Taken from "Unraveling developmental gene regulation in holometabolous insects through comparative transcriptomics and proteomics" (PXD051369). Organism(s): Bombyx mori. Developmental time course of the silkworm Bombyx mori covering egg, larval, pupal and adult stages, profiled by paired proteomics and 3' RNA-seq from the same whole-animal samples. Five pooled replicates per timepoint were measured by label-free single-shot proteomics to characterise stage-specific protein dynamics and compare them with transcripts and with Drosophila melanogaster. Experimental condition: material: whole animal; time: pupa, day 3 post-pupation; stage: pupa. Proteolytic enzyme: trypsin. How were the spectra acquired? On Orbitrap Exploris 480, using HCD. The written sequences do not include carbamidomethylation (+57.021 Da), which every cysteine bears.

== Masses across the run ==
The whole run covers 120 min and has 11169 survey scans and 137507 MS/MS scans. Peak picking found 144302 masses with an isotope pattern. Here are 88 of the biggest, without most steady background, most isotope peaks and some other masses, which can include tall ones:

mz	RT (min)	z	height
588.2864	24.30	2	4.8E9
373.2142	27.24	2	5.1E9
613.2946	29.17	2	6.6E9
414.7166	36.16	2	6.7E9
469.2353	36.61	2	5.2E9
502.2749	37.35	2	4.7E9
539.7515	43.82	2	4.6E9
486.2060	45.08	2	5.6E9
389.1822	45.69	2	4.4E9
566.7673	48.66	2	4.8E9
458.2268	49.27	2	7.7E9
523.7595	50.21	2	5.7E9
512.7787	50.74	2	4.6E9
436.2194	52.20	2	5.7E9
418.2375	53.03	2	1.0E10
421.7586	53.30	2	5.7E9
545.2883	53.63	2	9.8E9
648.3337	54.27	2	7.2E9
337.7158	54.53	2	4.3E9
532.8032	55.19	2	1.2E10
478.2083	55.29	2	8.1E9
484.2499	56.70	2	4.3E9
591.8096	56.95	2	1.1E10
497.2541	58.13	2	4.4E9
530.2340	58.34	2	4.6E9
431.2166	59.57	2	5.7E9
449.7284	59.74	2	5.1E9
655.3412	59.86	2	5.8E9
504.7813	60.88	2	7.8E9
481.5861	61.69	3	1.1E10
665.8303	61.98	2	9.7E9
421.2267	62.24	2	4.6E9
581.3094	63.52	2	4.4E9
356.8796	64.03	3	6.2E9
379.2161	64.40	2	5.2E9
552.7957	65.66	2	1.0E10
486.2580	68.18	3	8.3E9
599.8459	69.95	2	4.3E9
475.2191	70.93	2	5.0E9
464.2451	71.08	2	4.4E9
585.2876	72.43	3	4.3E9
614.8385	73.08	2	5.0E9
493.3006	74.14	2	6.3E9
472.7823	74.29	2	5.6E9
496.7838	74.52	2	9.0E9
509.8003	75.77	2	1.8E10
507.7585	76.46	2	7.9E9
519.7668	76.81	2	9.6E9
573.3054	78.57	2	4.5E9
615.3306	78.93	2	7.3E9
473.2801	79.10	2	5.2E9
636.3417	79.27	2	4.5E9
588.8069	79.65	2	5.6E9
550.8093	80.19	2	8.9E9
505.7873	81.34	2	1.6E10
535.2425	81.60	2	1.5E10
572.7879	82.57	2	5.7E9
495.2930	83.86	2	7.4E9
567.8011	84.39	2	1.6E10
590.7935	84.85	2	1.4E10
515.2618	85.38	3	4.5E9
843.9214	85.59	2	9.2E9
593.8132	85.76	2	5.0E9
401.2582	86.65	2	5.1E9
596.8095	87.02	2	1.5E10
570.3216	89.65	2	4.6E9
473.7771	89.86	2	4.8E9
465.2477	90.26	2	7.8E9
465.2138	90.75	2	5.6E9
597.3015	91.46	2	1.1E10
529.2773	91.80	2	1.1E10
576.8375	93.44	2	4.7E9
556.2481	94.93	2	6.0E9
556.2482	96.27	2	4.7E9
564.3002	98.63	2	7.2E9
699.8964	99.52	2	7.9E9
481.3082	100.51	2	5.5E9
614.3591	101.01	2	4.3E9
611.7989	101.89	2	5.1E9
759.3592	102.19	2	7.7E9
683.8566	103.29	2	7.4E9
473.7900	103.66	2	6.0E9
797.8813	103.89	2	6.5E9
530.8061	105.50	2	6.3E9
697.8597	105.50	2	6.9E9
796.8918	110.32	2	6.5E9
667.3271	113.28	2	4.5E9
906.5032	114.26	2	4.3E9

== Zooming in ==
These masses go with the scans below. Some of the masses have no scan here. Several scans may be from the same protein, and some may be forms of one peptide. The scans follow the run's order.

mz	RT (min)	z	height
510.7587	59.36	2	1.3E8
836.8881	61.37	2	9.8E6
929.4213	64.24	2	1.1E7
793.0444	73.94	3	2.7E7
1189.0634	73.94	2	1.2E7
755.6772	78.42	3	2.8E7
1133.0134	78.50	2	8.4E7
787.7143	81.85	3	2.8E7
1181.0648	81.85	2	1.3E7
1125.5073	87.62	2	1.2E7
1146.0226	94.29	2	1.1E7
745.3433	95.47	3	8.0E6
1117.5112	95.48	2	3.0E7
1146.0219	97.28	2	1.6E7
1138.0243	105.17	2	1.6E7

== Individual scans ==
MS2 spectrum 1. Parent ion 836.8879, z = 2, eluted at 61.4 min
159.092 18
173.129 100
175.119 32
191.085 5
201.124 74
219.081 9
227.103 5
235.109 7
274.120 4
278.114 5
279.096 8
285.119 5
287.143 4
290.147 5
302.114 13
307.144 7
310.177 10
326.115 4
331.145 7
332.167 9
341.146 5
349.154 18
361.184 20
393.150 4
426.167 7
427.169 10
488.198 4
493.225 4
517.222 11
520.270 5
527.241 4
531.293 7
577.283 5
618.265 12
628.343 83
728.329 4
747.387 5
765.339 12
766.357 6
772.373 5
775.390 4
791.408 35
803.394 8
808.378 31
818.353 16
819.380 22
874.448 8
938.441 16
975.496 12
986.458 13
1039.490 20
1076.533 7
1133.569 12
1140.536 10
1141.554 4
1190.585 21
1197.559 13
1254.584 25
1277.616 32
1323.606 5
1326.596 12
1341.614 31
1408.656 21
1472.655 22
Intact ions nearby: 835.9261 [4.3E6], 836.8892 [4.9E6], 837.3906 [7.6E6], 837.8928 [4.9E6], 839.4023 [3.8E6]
Match: TVMSGGTTM(+15.99)YPGIADR (0.99)
Ions assigned: [(175.119, "y1"), (290.147, "y2"), (361.184, "y3"), (531.293, "y5"), (628.343, "y6"), (791.408, "y7"), (938.441, "y8"), (1039.490, "y9"), (1140.536, "y10"), (1197.559, "y11"), (1254.584, "y12"), (1341.614, "y13"), (1472.655, "y14"), (201.124, "b2"), (332.167, "b3"), (874.448, "y8-CH4SO"), (975.496, "y9-CH4SO"), (1076.533, "y10-CH4SO"), (1133.569, "y11-CH4SO"), (1190.585, "y12-CH4SO"), (1277.616, "y13-CH4SO"), (1323.606, "y13-H2O"), (1408.656, "y14-CH4SO"), (173.129, "a2"), (191.085, "int MS-CO"), (219.081, "int MS")]

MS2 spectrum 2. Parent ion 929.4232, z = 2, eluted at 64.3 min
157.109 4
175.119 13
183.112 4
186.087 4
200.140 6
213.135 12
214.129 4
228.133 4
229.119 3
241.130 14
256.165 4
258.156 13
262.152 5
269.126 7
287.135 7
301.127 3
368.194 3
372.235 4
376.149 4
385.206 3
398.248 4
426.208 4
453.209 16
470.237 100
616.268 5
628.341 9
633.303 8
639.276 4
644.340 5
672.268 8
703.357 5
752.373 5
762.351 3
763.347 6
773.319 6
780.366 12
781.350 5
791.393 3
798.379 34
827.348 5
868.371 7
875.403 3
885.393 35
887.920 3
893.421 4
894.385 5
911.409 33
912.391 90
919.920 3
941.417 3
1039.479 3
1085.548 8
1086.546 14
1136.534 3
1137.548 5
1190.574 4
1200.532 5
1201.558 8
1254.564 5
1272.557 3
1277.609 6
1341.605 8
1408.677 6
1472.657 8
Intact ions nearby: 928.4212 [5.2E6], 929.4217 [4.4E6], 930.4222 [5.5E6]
Against scan 1, this peptide measures about 185.07 Da heavier. Shared peaks include that scan's y1, y6, y7, y9, y12, y13 and y14.
Match: ANTVMSGGTTM(+15.99)YPGIADR (0.90)
Ions assigned: [(175.119, "y1"), (628.341, "y6"), (791.393, "y7"), (1039.479, "y9"), (1254.564, "y12"), (1341.605, "y13"), (1472.657, "y14"), (186.087, "b2"), (287.135, "b3"), (157.109, "y1-H2O"), (1190.574, "y12-CH4SO"), (1277.609, "y13-CH4SO"), (885.393, "y17-NH3++"), (269.126, "b3-H2O"), (368.194, "b4-H2O")]

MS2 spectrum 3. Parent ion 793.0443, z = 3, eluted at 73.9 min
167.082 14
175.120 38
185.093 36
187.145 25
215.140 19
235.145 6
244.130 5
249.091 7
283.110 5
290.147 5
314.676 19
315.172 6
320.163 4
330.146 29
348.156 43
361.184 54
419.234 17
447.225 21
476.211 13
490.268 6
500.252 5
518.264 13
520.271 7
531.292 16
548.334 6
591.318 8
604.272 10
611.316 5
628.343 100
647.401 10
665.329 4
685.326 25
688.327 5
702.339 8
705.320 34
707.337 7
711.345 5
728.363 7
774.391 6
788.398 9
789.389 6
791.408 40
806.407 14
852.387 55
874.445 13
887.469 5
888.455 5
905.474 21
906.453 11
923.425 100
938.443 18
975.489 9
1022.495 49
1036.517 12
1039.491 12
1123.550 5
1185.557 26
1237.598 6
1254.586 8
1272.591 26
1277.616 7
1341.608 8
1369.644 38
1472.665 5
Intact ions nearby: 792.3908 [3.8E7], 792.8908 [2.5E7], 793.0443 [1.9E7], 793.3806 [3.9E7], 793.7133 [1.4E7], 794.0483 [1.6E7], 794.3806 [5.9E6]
Compared with scan 2, the neutral mass is about 519.28 Da heavier. Shared peaks include that scan's y1, y6, y7, y9, y12, y13 and y14. Shifted by that mass: that scan's b3 to 806.407 (b7 here).
Match: KDLYANTVMSGGTTM(+15.99)YPGIADR (0.99)
Ions assigned: [(175.120, "y1"), (290.147, "y2"), (361.184, "y3"), (531.292, "y5"), (628.343, "y6"), (314.676, "y6++"), (791.408, "y7"), (938.443, "y8"), (1039.491, "y9"), (1254.586, "y12"), (1341.608, "y13"), (1472.665, "y14"), (244.130, "b2"), (591.318, "b5"), (806.407, "b7"), (905.474, "b8"), (1036.517, "b9"), (1123.550, "b10"), (1237.598, "b12"), (611.316, "y6-NH3"), (874.445, "y8-CH4SO"), (975.489, "y9-CH4SO"), (1277.616, "y13-CH4SO"), (688.327, "b6-NH3"), (788.398, "b7-H2O"), (887.469, "b8-H2O"), (888.455, "b8-NH3"), (711.345, "b14-H2O++")]
Likely also present: ITPSYVAFTQDGER, charge 2, m/z 792.39; its peaks: b2 215.140, y4 476.211, y5 604.272, y6 705.320, y7 852.387, y8 923.425, y9 1022.495, y10 1185.557, y11 1272.591, y12 1369.644

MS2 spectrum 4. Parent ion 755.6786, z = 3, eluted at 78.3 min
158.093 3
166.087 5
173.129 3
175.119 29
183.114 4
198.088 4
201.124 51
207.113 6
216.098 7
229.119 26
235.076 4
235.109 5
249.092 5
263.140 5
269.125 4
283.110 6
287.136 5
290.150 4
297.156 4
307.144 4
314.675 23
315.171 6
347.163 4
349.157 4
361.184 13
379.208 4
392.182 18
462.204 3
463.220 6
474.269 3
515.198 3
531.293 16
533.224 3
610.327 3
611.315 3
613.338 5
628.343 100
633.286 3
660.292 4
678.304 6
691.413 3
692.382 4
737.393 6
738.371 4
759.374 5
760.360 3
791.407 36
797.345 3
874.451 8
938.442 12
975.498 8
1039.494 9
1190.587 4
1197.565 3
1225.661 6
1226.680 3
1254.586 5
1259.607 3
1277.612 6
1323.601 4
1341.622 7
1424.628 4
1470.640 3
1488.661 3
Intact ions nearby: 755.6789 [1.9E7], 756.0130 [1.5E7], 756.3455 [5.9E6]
Compared with scan 3, this peptide measures about 112.10 Da lighter. The peaks in common include scan 3's y5, y6, y6++, y7, y8, y9, y12 and y13.
Match: DLYANTVM(+15.99)SGGTTM(+15.99)YPGIADR (0.99)
Ions assigned: [(175.119, "y1"), (290.150, "y2"), (361.184, "y3"), (474.269, "y4"), (531.293, "y5"), (628.343, "y6"), (314.675, "y6++"), (791.407, "y7"), (938.442, "y8"), (1039.494, "y9"), (1197.565, "y11"), (1254.586, "y12"), (1341.622, "y13"), (1488.661, "y14"), (229.119, "b2"), (392.182, "b3"), (463.220, "b4"), (678.304, "b6"), (158.093, "y1-NH3"), (610.327, "y6-H2O"), (611.315, "y6-NH3"), (975.498, "y9-CH4SO"), (1190.587, "y12-CH4SO"), (1277.612, "y13-CH4SO"), (1323.601, "y13-H2O"), (1470.640, "y14-H2O"), (759.374, "b7-H2O"), (760.360, "b7-NH3"), (201.124, "a2"), (198.088, "int NT-H2O"), (207.113, "int YA-CO"), (216.098, "int NT"), (235.076, "int M(+15.99)S"), (235.109, "int YA"), (249.092, "int TM(+15.99)"), (269.125, "int ANT-H2O"), (287.136, "int ANT"), (462.204, "int NTVM(+15.99)")]

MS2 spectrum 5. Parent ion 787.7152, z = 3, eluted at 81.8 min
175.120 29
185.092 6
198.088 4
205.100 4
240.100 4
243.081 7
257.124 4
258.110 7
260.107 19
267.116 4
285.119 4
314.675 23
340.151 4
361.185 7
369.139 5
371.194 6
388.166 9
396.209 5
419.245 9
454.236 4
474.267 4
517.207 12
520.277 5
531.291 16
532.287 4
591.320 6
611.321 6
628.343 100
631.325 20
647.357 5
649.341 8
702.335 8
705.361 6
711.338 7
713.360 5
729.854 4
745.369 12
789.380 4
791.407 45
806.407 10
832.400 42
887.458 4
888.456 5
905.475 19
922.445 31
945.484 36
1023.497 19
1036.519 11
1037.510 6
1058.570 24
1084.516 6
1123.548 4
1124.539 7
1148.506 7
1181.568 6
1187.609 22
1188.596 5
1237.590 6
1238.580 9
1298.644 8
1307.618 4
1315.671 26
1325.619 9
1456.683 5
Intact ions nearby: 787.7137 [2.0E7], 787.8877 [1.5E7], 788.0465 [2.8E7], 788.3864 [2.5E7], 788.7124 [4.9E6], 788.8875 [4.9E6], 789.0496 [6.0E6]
Compared with scan 3, this peptide measures about 15.99 Da lighter. Recurring here: scan 3's b10, b12, y1, y3, y5, y6, y6++ and y7. Shifted by that mass: scan 3's y8 to 922.445, y9 to 1023.497, y12 to 1238.580, y13 to 1325.619.
Match: KDLYANTVMSGGTTMYPGIADR (0.99)
Ions assigned: [(175.120, "y1"), (361.185, "y3"), (474.267, "y4"), (531.291, "y5"), (628.343, "y6"), (314.675, "y6++"), (791.407, "y7"), (396.209, "y7++"), (922.445, "y8"), (1023.497, "y9"), (1124.539, "y10"), (1181.568, "y11"), (1238.580, "y12"), (1325.619, "y13"), (520.277, "b4"), (591.320, "b5"), (705.361, "b6"), (806.407, "b7"), (905.475, "b8"), (1036.519, "b9"), (1123.548, "b10"), (1237.590, "b12"), (611.321, "y6-NH3"), (1307.618, "y13-H2O"), (789.380, "b7-NH3"), (887.458, "b8-H2O"), (888.456, "b8-NH3"), (711.338, "b14-H2O++")]
Likely also present: MQQELLSNPDMLR, charge 2, m/z 787.89; its peaks: b2 260.107, b3 388.166, y3 419.245, b4 517.207, y5 631.325, y6 745.369, y7 832.400, y8 945.484, y9 1058.570, y10 1187.609, y11 1315.671

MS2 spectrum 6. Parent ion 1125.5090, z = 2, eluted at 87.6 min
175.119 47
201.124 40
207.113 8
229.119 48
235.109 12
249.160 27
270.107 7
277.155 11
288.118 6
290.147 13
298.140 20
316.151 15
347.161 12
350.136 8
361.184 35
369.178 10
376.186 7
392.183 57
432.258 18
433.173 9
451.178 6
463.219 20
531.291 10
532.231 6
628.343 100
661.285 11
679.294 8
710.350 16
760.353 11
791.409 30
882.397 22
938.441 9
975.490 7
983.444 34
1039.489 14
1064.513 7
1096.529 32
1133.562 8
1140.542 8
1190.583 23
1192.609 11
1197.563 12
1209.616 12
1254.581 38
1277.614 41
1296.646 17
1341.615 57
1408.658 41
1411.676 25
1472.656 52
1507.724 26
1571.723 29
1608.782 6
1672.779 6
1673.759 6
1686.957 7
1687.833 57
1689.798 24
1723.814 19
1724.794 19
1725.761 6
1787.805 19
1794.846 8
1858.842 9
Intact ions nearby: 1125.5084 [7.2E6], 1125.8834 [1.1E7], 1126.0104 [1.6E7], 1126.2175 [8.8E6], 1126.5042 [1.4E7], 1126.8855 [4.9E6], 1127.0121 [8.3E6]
Relative to scan 4, the neutral mass is about 15.01 Da lighter. Recurring here: scan 4's y5, y6, y7, y8, y9, y11, y12 and y13.
Match: DLYAN(+0.98)TVMSGGTTM(+15.99)YPGIADR (0.98)
Ions assigned: [(175.119, "y1"), (290.147, "y2"), (361.184, "y3"), (531.291, "y5"), (628.343, "y6"), (791.409, "y7"), (938.441, "y8"), (1039.489, "y9"), (1140.542, "y10"), (1197.563, "y11"), (1254.581, "y12"), (1341.615, "y13"), (1472.656, "y14"), (1571.723, "y15"), (1672.779, "y16"), (1787.805, "y17"), (1858.842, "y18"), (229.119, "b2"), (392.183, "b3"), (463.219, "b4"), (679.294, "b6"), (975.490, "y9-CH4SO"), (1133.562, "y11-CH4SO"), (1190.583, "y12-CH4SO"), (1277.614, "y13-CH4SO"), (1408.658, "y14-CH4SO"), (1507.724, "y15-CH4SO"), (1608.782, "y16-CH4SO"), (1794.846, "y18-CH4SO"), (661.285, "b6-H2O"), (760.353, "b7-H2O"), (201.124, "a2"), (207.113, "int YA-CO"), (235.109, "int YA"), (249.160, "int LY-CO"), (270.107, "int AN(+0.98)T-H2O"), (277.155, "int LY"), (288.118, "int AN(+0.98)T"), (298.140, "int N(+0.98)TV-H2O"), (316.151, "int N(+0.98)TV"), (350.136, "int YAN(+0.98)")]

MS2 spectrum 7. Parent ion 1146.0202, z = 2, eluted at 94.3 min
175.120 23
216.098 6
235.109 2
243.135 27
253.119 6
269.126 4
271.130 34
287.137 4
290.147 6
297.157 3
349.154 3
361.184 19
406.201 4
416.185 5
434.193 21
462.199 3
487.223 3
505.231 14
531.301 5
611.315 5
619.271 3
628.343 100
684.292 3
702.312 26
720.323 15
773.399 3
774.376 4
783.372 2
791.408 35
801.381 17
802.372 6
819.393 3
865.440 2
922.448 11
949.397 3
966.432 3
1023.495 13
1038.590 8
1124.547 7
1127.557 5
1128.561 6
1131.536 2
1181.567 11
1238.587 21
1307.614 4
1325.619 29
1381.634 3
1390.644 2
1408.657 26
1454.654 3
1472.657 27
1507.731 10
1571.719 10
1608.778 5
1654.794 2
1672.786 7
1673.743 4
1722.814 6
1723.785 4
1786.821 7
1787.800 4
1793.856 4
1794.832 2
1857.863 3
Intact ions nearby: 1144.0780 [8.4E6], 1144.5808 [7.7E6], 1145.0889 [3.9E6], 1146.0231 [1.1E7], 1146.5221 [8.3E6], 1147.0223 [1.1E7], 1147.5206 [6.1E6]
Compared with scan 4, this peptide measures about 26.01 Da heavier. The peaks in common include that scan's y1, y2, y3, y6 and y7.
Match: (+42.01)-DLYANTVM(+15.99)SGGTTMYPGIADR (0.65)
Ions assigned: [(175.120, "y1"), (290.147, "y2"), (361.184, "y3"), (628.343, "y6"), (791.408, "y7"), (922.448, "y8"), (1023.495, "y9"), (1124.547, "y10"), (1181.567, "y11"), (1238.587, "y12"), (1325.619, "y13"), (1472.657, "y14"), (1571.719, "y15"), (1672.786, "y16"), (1786.821, "y17"), (1857.863, "y18"), (271.130, "b2"), (434.193, "b3"), (505.231, "b4"), (619.271, "b5"), (720.323, "b6"), (819.393, "b7"), (966.432, "b8"), (611.315, "y6-NH3"), (773.399, "y7-H2O"), (774.376, "y7-NH3"), (1307.614, "y13-H2O"), (1408.657, "y14-CH4SO"), (1454.654, "y14-H2O"), (1507.731, "y15-CH4SO"), (1608.778, "y16-CH4SO"), (1722.814, "y17-CH4SO"), (1793.856, "y18-CH4SO"), (253.119, "b2-H2O"), (416.185, "b3-H2O"), (487.223, "b4-H2O"), (702.312, "b6-H2O"), (801.381, "b7-H2O"), (802.372, "b7-NH3"), (949.397, "b8-NH3"), (243.135, "a2"), (406.201, "a3"), (216.098, "int NT"), (235.109, "int YA"), (269.126, "int ANT-H2O"), (287.137, "int ANT"), (349.154, "int YAN")]

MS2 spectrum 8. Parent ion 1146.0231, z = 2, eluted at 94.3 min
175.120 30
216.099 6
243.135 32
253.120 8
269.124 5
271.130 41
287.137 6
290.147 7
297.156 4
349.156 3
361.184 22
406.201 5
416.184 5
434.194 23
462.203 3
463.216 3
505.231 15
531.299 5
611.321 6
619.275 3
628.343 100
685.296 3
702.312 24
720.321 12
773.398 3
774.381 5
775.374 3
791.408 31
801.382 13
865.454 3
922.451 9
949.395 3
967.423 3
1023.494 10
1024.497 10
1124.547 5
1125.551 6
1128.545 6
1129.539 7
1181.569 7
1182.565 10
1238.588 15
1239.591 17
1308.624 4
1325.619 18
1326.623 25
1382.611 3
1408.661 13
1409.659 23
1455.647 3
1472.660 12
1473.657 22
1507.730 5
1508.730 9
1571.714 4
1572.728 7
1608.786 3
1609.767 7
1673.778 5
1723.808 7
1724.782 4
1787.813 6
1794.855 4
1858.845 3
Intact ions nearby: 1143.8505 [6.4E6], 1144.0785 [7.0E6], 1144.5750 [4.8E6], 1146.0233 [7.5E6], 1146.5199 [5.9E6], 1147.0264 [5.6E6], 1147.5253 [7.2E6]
Compared with scan 4, the neutral mass is about 26.02 Da heavier. Recurring here: scan 4's y1, y2, y3, y6 and y7.
Match: (+42.01)-DLYANTVM(+15.99)SGGTTMYPGIADR (0.85)
Ions assigned: [(175.120, "y1"), (290.147, "y2"), (361.184, "y3"), (628.343, "y6"), (791.408, "y7"), (922.451, "y8"), (1023.494, "y9"), (1124.547, "y10"), (1181.569, "y11"), (1238.588, "y12"), (1325.619, "y13"), (1472.660, "y14"), (1571.714, "y15"), (271.130, "b2"), (434.194, "b3"), (505.231, "b4"), (619.275, "b5"), (720.321, "b6"), (611.321, "y6-NH3"), (773.398, "y7-H2O"), (774.381, "y7-NH3"), (1408.661, "y14-CH4SO"), (1507.730, "y15-CH4SO"), (253.120, "b2-H2O"), (416.184, "b3-H2O"), (702.312, "b6-H2O"), (801.382, "b7-H2O"), (949.395, "b8-NH3"), (243.135, "a2"), (406.201, "a3"), (216.099, "int NT"), (269.124, "int ANT-H2O"), (287.137, "int ANT"), (462.203, "int NTVM(+15.99)"), (1024.497, "y9 isotope"), (1125.551, "y10 isotope"), (1182.565, "y11 isotope"), (1239.591, "y12 isotope"), (1326.623, "y13 isotope"), (1572.728, "y15 isotope")]

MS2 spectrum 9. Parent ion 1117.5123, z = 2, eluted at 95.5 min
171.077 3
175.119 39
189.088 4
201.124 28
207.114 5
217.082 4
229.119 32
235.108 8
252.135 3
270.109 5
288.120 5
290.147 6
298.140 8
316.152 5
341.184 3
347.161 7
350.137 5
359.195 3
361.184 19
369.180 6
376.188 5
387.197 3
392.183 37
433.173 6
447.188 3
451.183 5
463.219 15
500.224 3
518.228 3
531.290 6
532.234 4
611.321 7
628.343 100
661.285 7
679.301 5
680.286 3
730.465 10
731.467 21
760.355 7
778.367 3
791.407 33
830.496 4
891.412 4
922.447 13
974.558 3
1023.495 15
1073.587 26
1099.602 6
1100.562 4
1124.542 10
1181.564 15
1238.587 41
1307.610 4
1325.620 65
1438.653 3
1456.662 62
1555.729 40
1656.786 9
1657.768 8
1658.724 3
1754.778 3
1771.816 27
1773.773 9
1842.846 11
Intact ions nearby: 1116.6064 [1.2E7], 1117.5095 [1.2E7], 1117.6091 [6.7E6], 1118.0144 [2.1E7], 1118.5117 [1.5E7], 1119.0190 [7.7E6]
Relative to scan 6, this peptide measures about 15.99 Da lighter. Recurring here: that scan's b4, b6, y1, y2, y3, y5, y6 and y7. Shifted by that mass: scan 6's y8 to 922.447, y9 to 1023.495, y10 to 1124.542, y11 to 1181.564, y12 to 1238.587.
Match: DLYAN(+0.98)TVMSGGTTMYPGIADR (0.95)
Ions assigned: [(175.119, "y1"), (290.147, "y2"), (361.184, "y3"), (531.290, "y5"), (628.343, "y6"), (791.407, "y7"), (922.447, "y8"), (1023.495, "y9"), (1124.542, "y10"), (1181.564, "y11"), (1238.587, "y12"), (1325.620, "y13"), (1456.662, "y14"), (1555.729, "y15"), (1656.786, "y16"), (1771.816, "y17"), (1842.846, "y18"), (229.119, "b2"), (392.183, "b3"), (463.219, "b4"), (679.301, "b6"), (778.367, "b7"), (611.321, "y6-NH3"), (1307.610, "y13-H2O"), (1438.653, "y14-H2O"), (1754.778, "y17-NH3"), (661.285, "b6-H2O"), (760.355, "b7-H2O"), (201.124, "a2"), (189.088, "int N(+0.98)T-CO"), (207.114, "int YA-CO"), (217.082, "int N(+0.98)T"), (235.108, "int YA"), (270.109, "int AN(+0.98)T-H2O"), (288.120, "int AN(+0.98)T"), (298.140, "int N(+0.98)TV-H2O"), (316.152, "int N(+0.98)TV"), (350.137, "int YAN(+0.98)"), (451.183, "int YAN(+0.98)T")]

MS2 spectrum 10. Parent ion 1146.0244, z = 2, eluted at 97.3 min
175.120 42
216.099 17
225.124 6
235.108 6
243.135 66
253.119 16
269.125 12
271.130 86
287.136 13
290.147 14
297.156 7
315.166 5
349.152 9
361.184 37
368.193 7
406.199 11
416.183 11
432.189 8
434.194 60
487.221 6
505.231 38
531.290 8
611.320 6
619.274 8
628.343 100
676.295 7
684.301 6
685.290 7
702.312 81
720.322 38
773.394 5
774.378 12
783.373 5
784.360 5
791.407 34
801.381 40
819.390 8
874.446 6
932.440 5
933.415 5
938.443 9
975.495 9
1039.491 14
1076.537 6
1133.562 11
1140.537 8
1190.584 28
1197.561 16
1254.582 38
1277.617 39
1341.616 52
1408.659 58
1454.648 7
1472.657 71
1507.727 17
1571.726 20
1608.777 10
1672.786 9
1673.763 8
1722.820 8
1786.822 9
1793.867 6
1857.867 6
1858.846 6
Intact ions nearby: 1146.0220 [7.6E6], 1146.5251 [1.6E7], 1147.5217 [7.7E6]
The same precursor as scan 8, but 3 min later. A modification may sit on another residue here, which would move the fragments between the two sites. Shared peaks include that scan's b6, y1, y2, y3, y6, y7, y14 and y15.
Match: (+42.01)-DLYANTVMSGGTTM(+15.99)YPGIADR (0.90)
Ions assigned: [(175.120, "y1"), (290.147, "y2"), (361.184, "y3"), (531.290, "y5"), (628.343, "y6"), (791.407, "y7"), (938.443, "y8"), (1039.491, "y9"), (1140.537, "y10"), (1197.561, "y11"), (1254.582, "y12"), (1341.616, "y13"), (1472.657, "y14"), (1571.726, "y15"), (1672.786, "y16"), (1786.822, "y17"), (1857.867, "y18"), (271.130, "b2"), (434.194, "b3"), (505.231, "b4"), (619.274, "b5"), (720.322, "b6"), (819.390, "b7"), (611.320, "y6-NH3"), (773.394, "y7-H2O"), (774.378, "y7-NH3"), (874.446, "y8-CH4SO"), (975.495, "y9-CH4SO"), (1076.537, "y10-CH4SO"), (1133.562, "y11-CH4SO"), (1190.584, "y12-CH4SO"), (1277.617, "y13-CH4SO"), (1408.659, "y14-CH4SO"), (1454.648, "y14-H2O"), (1507.727, "y15-CH4SO"), (1608.777, "y16-CH4SO"), (1722.820, "y17-CH4SO"), (1793.867, "y18-CH4SO"), (253.119, "b2-H2O"), (416.183, "b3-H2O"), (487.221, "b4-H2O"), (702.312, "b6-H2O"), (801.381, "b7-H2O"), (243.135, "a2"), (406.199, "a3"), (216.099, "int NT"), (235.108, "int YA"), (269.125, "int ANT-H2O"), (287.136, "int ANT"), (297.156, "int NTV-H2O"), (315.166, "int NTV"), (349.152, "int YAN")]

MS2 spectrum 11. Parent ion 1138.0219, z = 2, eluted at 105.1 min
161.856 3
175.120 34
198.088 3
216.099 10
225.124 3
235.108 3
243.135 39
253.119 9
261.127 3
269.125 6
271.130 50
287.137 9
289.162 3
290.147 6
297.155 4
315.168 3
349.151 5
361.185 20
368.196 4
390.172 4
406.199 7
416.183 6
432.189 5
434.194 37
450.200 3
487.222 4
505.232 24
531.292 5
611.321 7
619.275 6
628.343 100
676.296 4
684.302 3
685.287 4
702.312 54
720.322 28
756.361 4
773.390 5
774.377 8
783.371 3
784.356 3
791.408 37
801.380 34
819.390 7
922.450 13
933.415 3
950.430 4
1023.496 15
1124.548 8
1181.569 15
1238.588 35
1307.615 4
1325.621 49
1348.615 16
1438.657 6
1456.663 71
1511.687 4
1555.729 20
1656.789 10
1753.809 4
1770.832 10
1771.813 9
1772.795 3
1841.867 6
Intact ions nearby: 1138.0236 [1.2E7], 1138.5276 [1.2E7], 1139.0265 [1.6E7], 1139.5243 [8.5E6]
Against scan 8, this peptide measures about 16.00 Da lighter. The peaks in common include that scan's y6, y7, y8, y9, y10, y11, y12 and y13. Moved by the same mass: scan 8's y14 to 1456.663, y15 to 1555.729.
Match: (+42.01)-DLYANTVMSGGTTMYPGIADR (0.85)
Ions assigned: [(175.120, "y1"), (290.147, "y2"), (361.185, "y3"), (531.292, "y5"), (628.343, "y6"), (791.408, "y7"), (922.450, "y8"), (1023.496, "y9"), (1124.548, "y10"), (1181.569, "y11"), (1238.588, "y12"), (1325.621, "y13"), (1456.663, "y14"), (1555.729, "y15"), (1656.789, "y16"), (1770.832, "y17"), (1841.867, "y18"), (271.130, "b2"), (434.194, "b3"), (505.232, "b4"), (619.275, "b5"), (720.322, "b6"), (819.390, "b7"), (950.430, "b8"), (611.321, "y6-NH3"), (773.390, "y7-H2O"), (774.377, "y7-NH3"), (1307.615, "y13-H2O"), (1438.657, "y14-H2O"), (1753.809, "y17-NH3"), (253.119, "b2-H2O"), (416.183, "b3-H2O"), (487.222, "b4-H2O"), (702.312, "b6-H2O"), (801.380, "b7-H2O"), (243.135, "a2"), (406.199, "a3"), (198.088, "int NT-H2O"), (216.099, "int NT"), (235.108, "int YA"), (269.125, "int ANT-H2O"), (287.137, "int ANT"), (297.155, "int NTV-H2O"), (315.168, "int NTV"), (349.151, "int YAN"), (450.200, "int YANT")]

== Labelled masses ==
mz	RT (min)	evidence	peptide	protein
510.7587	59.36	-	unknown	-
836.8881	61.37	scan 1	TVMSGGTTM(+15.99)YPGIADR	Actin, muscle-type A1 (P07836)
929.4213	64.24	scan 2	ANTVMSGGTTM(+15.99)YPGIADR	Actin, muscle-type A1 (P07836)
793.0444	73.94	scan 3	KDLYANTVMSGGTTM(+15.99)YPGIADR	Actin, muscle-type A1 (P07836)
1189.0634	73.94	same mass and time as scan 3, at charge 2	KDLYANTVMSGGTTM(+15.99)YPGIADR	Actin, muscle-type A1 (P07836)
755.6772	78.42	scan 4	DLYANTVM(+15.99)SGGTTM(+15.99)YPGIADR	Actin, muscle-type A1 (P07836)
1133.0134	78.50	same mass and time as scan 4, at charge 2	DLYANTVM(+15.99)SGGTTM(+15.99)YPGIADR	Actin, muscle-type A1 (P07836)
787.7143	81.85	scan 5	KDLYANTVMSGGTTMYPGIADR	Actin, muscle-type A1 (P07836)
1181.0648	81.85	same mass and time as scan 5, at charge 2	KDLYANTVMSGGTTMYPGIADR	Actin, muscle-type A1 (P07836)
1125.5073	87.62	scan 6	DLYAN(+0.98)TVMSGGTTM(+15.99)YPGIADR	Actin, muscle-type A1 (P07836)
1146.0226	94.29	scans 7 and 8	(+42.01)-DLYANTVM(+15.99)SGGTTMYPGIADR	Actin, muscle-type A1 (P07836)
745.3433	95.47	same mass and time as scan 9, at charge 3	DLYAN(+0.98)TVMSGGTTMYPGIADR	Actin, muscle-type A1 (P07836)
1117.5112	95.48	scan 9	DLYAN(+0.98)TVMSGGTTMYPGIADR	Actin, muscle-type A1 (P07836)
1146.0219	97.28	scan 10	(+42.01)-DLYANTVMSGGTTM(+15.99)YPGIADR	Actin, muscle-type A1 (P07836)
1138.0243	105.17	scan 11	(+42.01)-DLYANTVMSGGTTMYPGIADR	Actin, muscle-type A1 (P07836)

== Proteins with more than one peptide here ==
- Scans 1, 2, 3, 4, 5, 6, 8, 9, 10 and 11: 4 peptides of Actin, muscle-type A1 (P07836). These scans cover residues 292-313 of its 376 residues. Scan 7 may belong here too.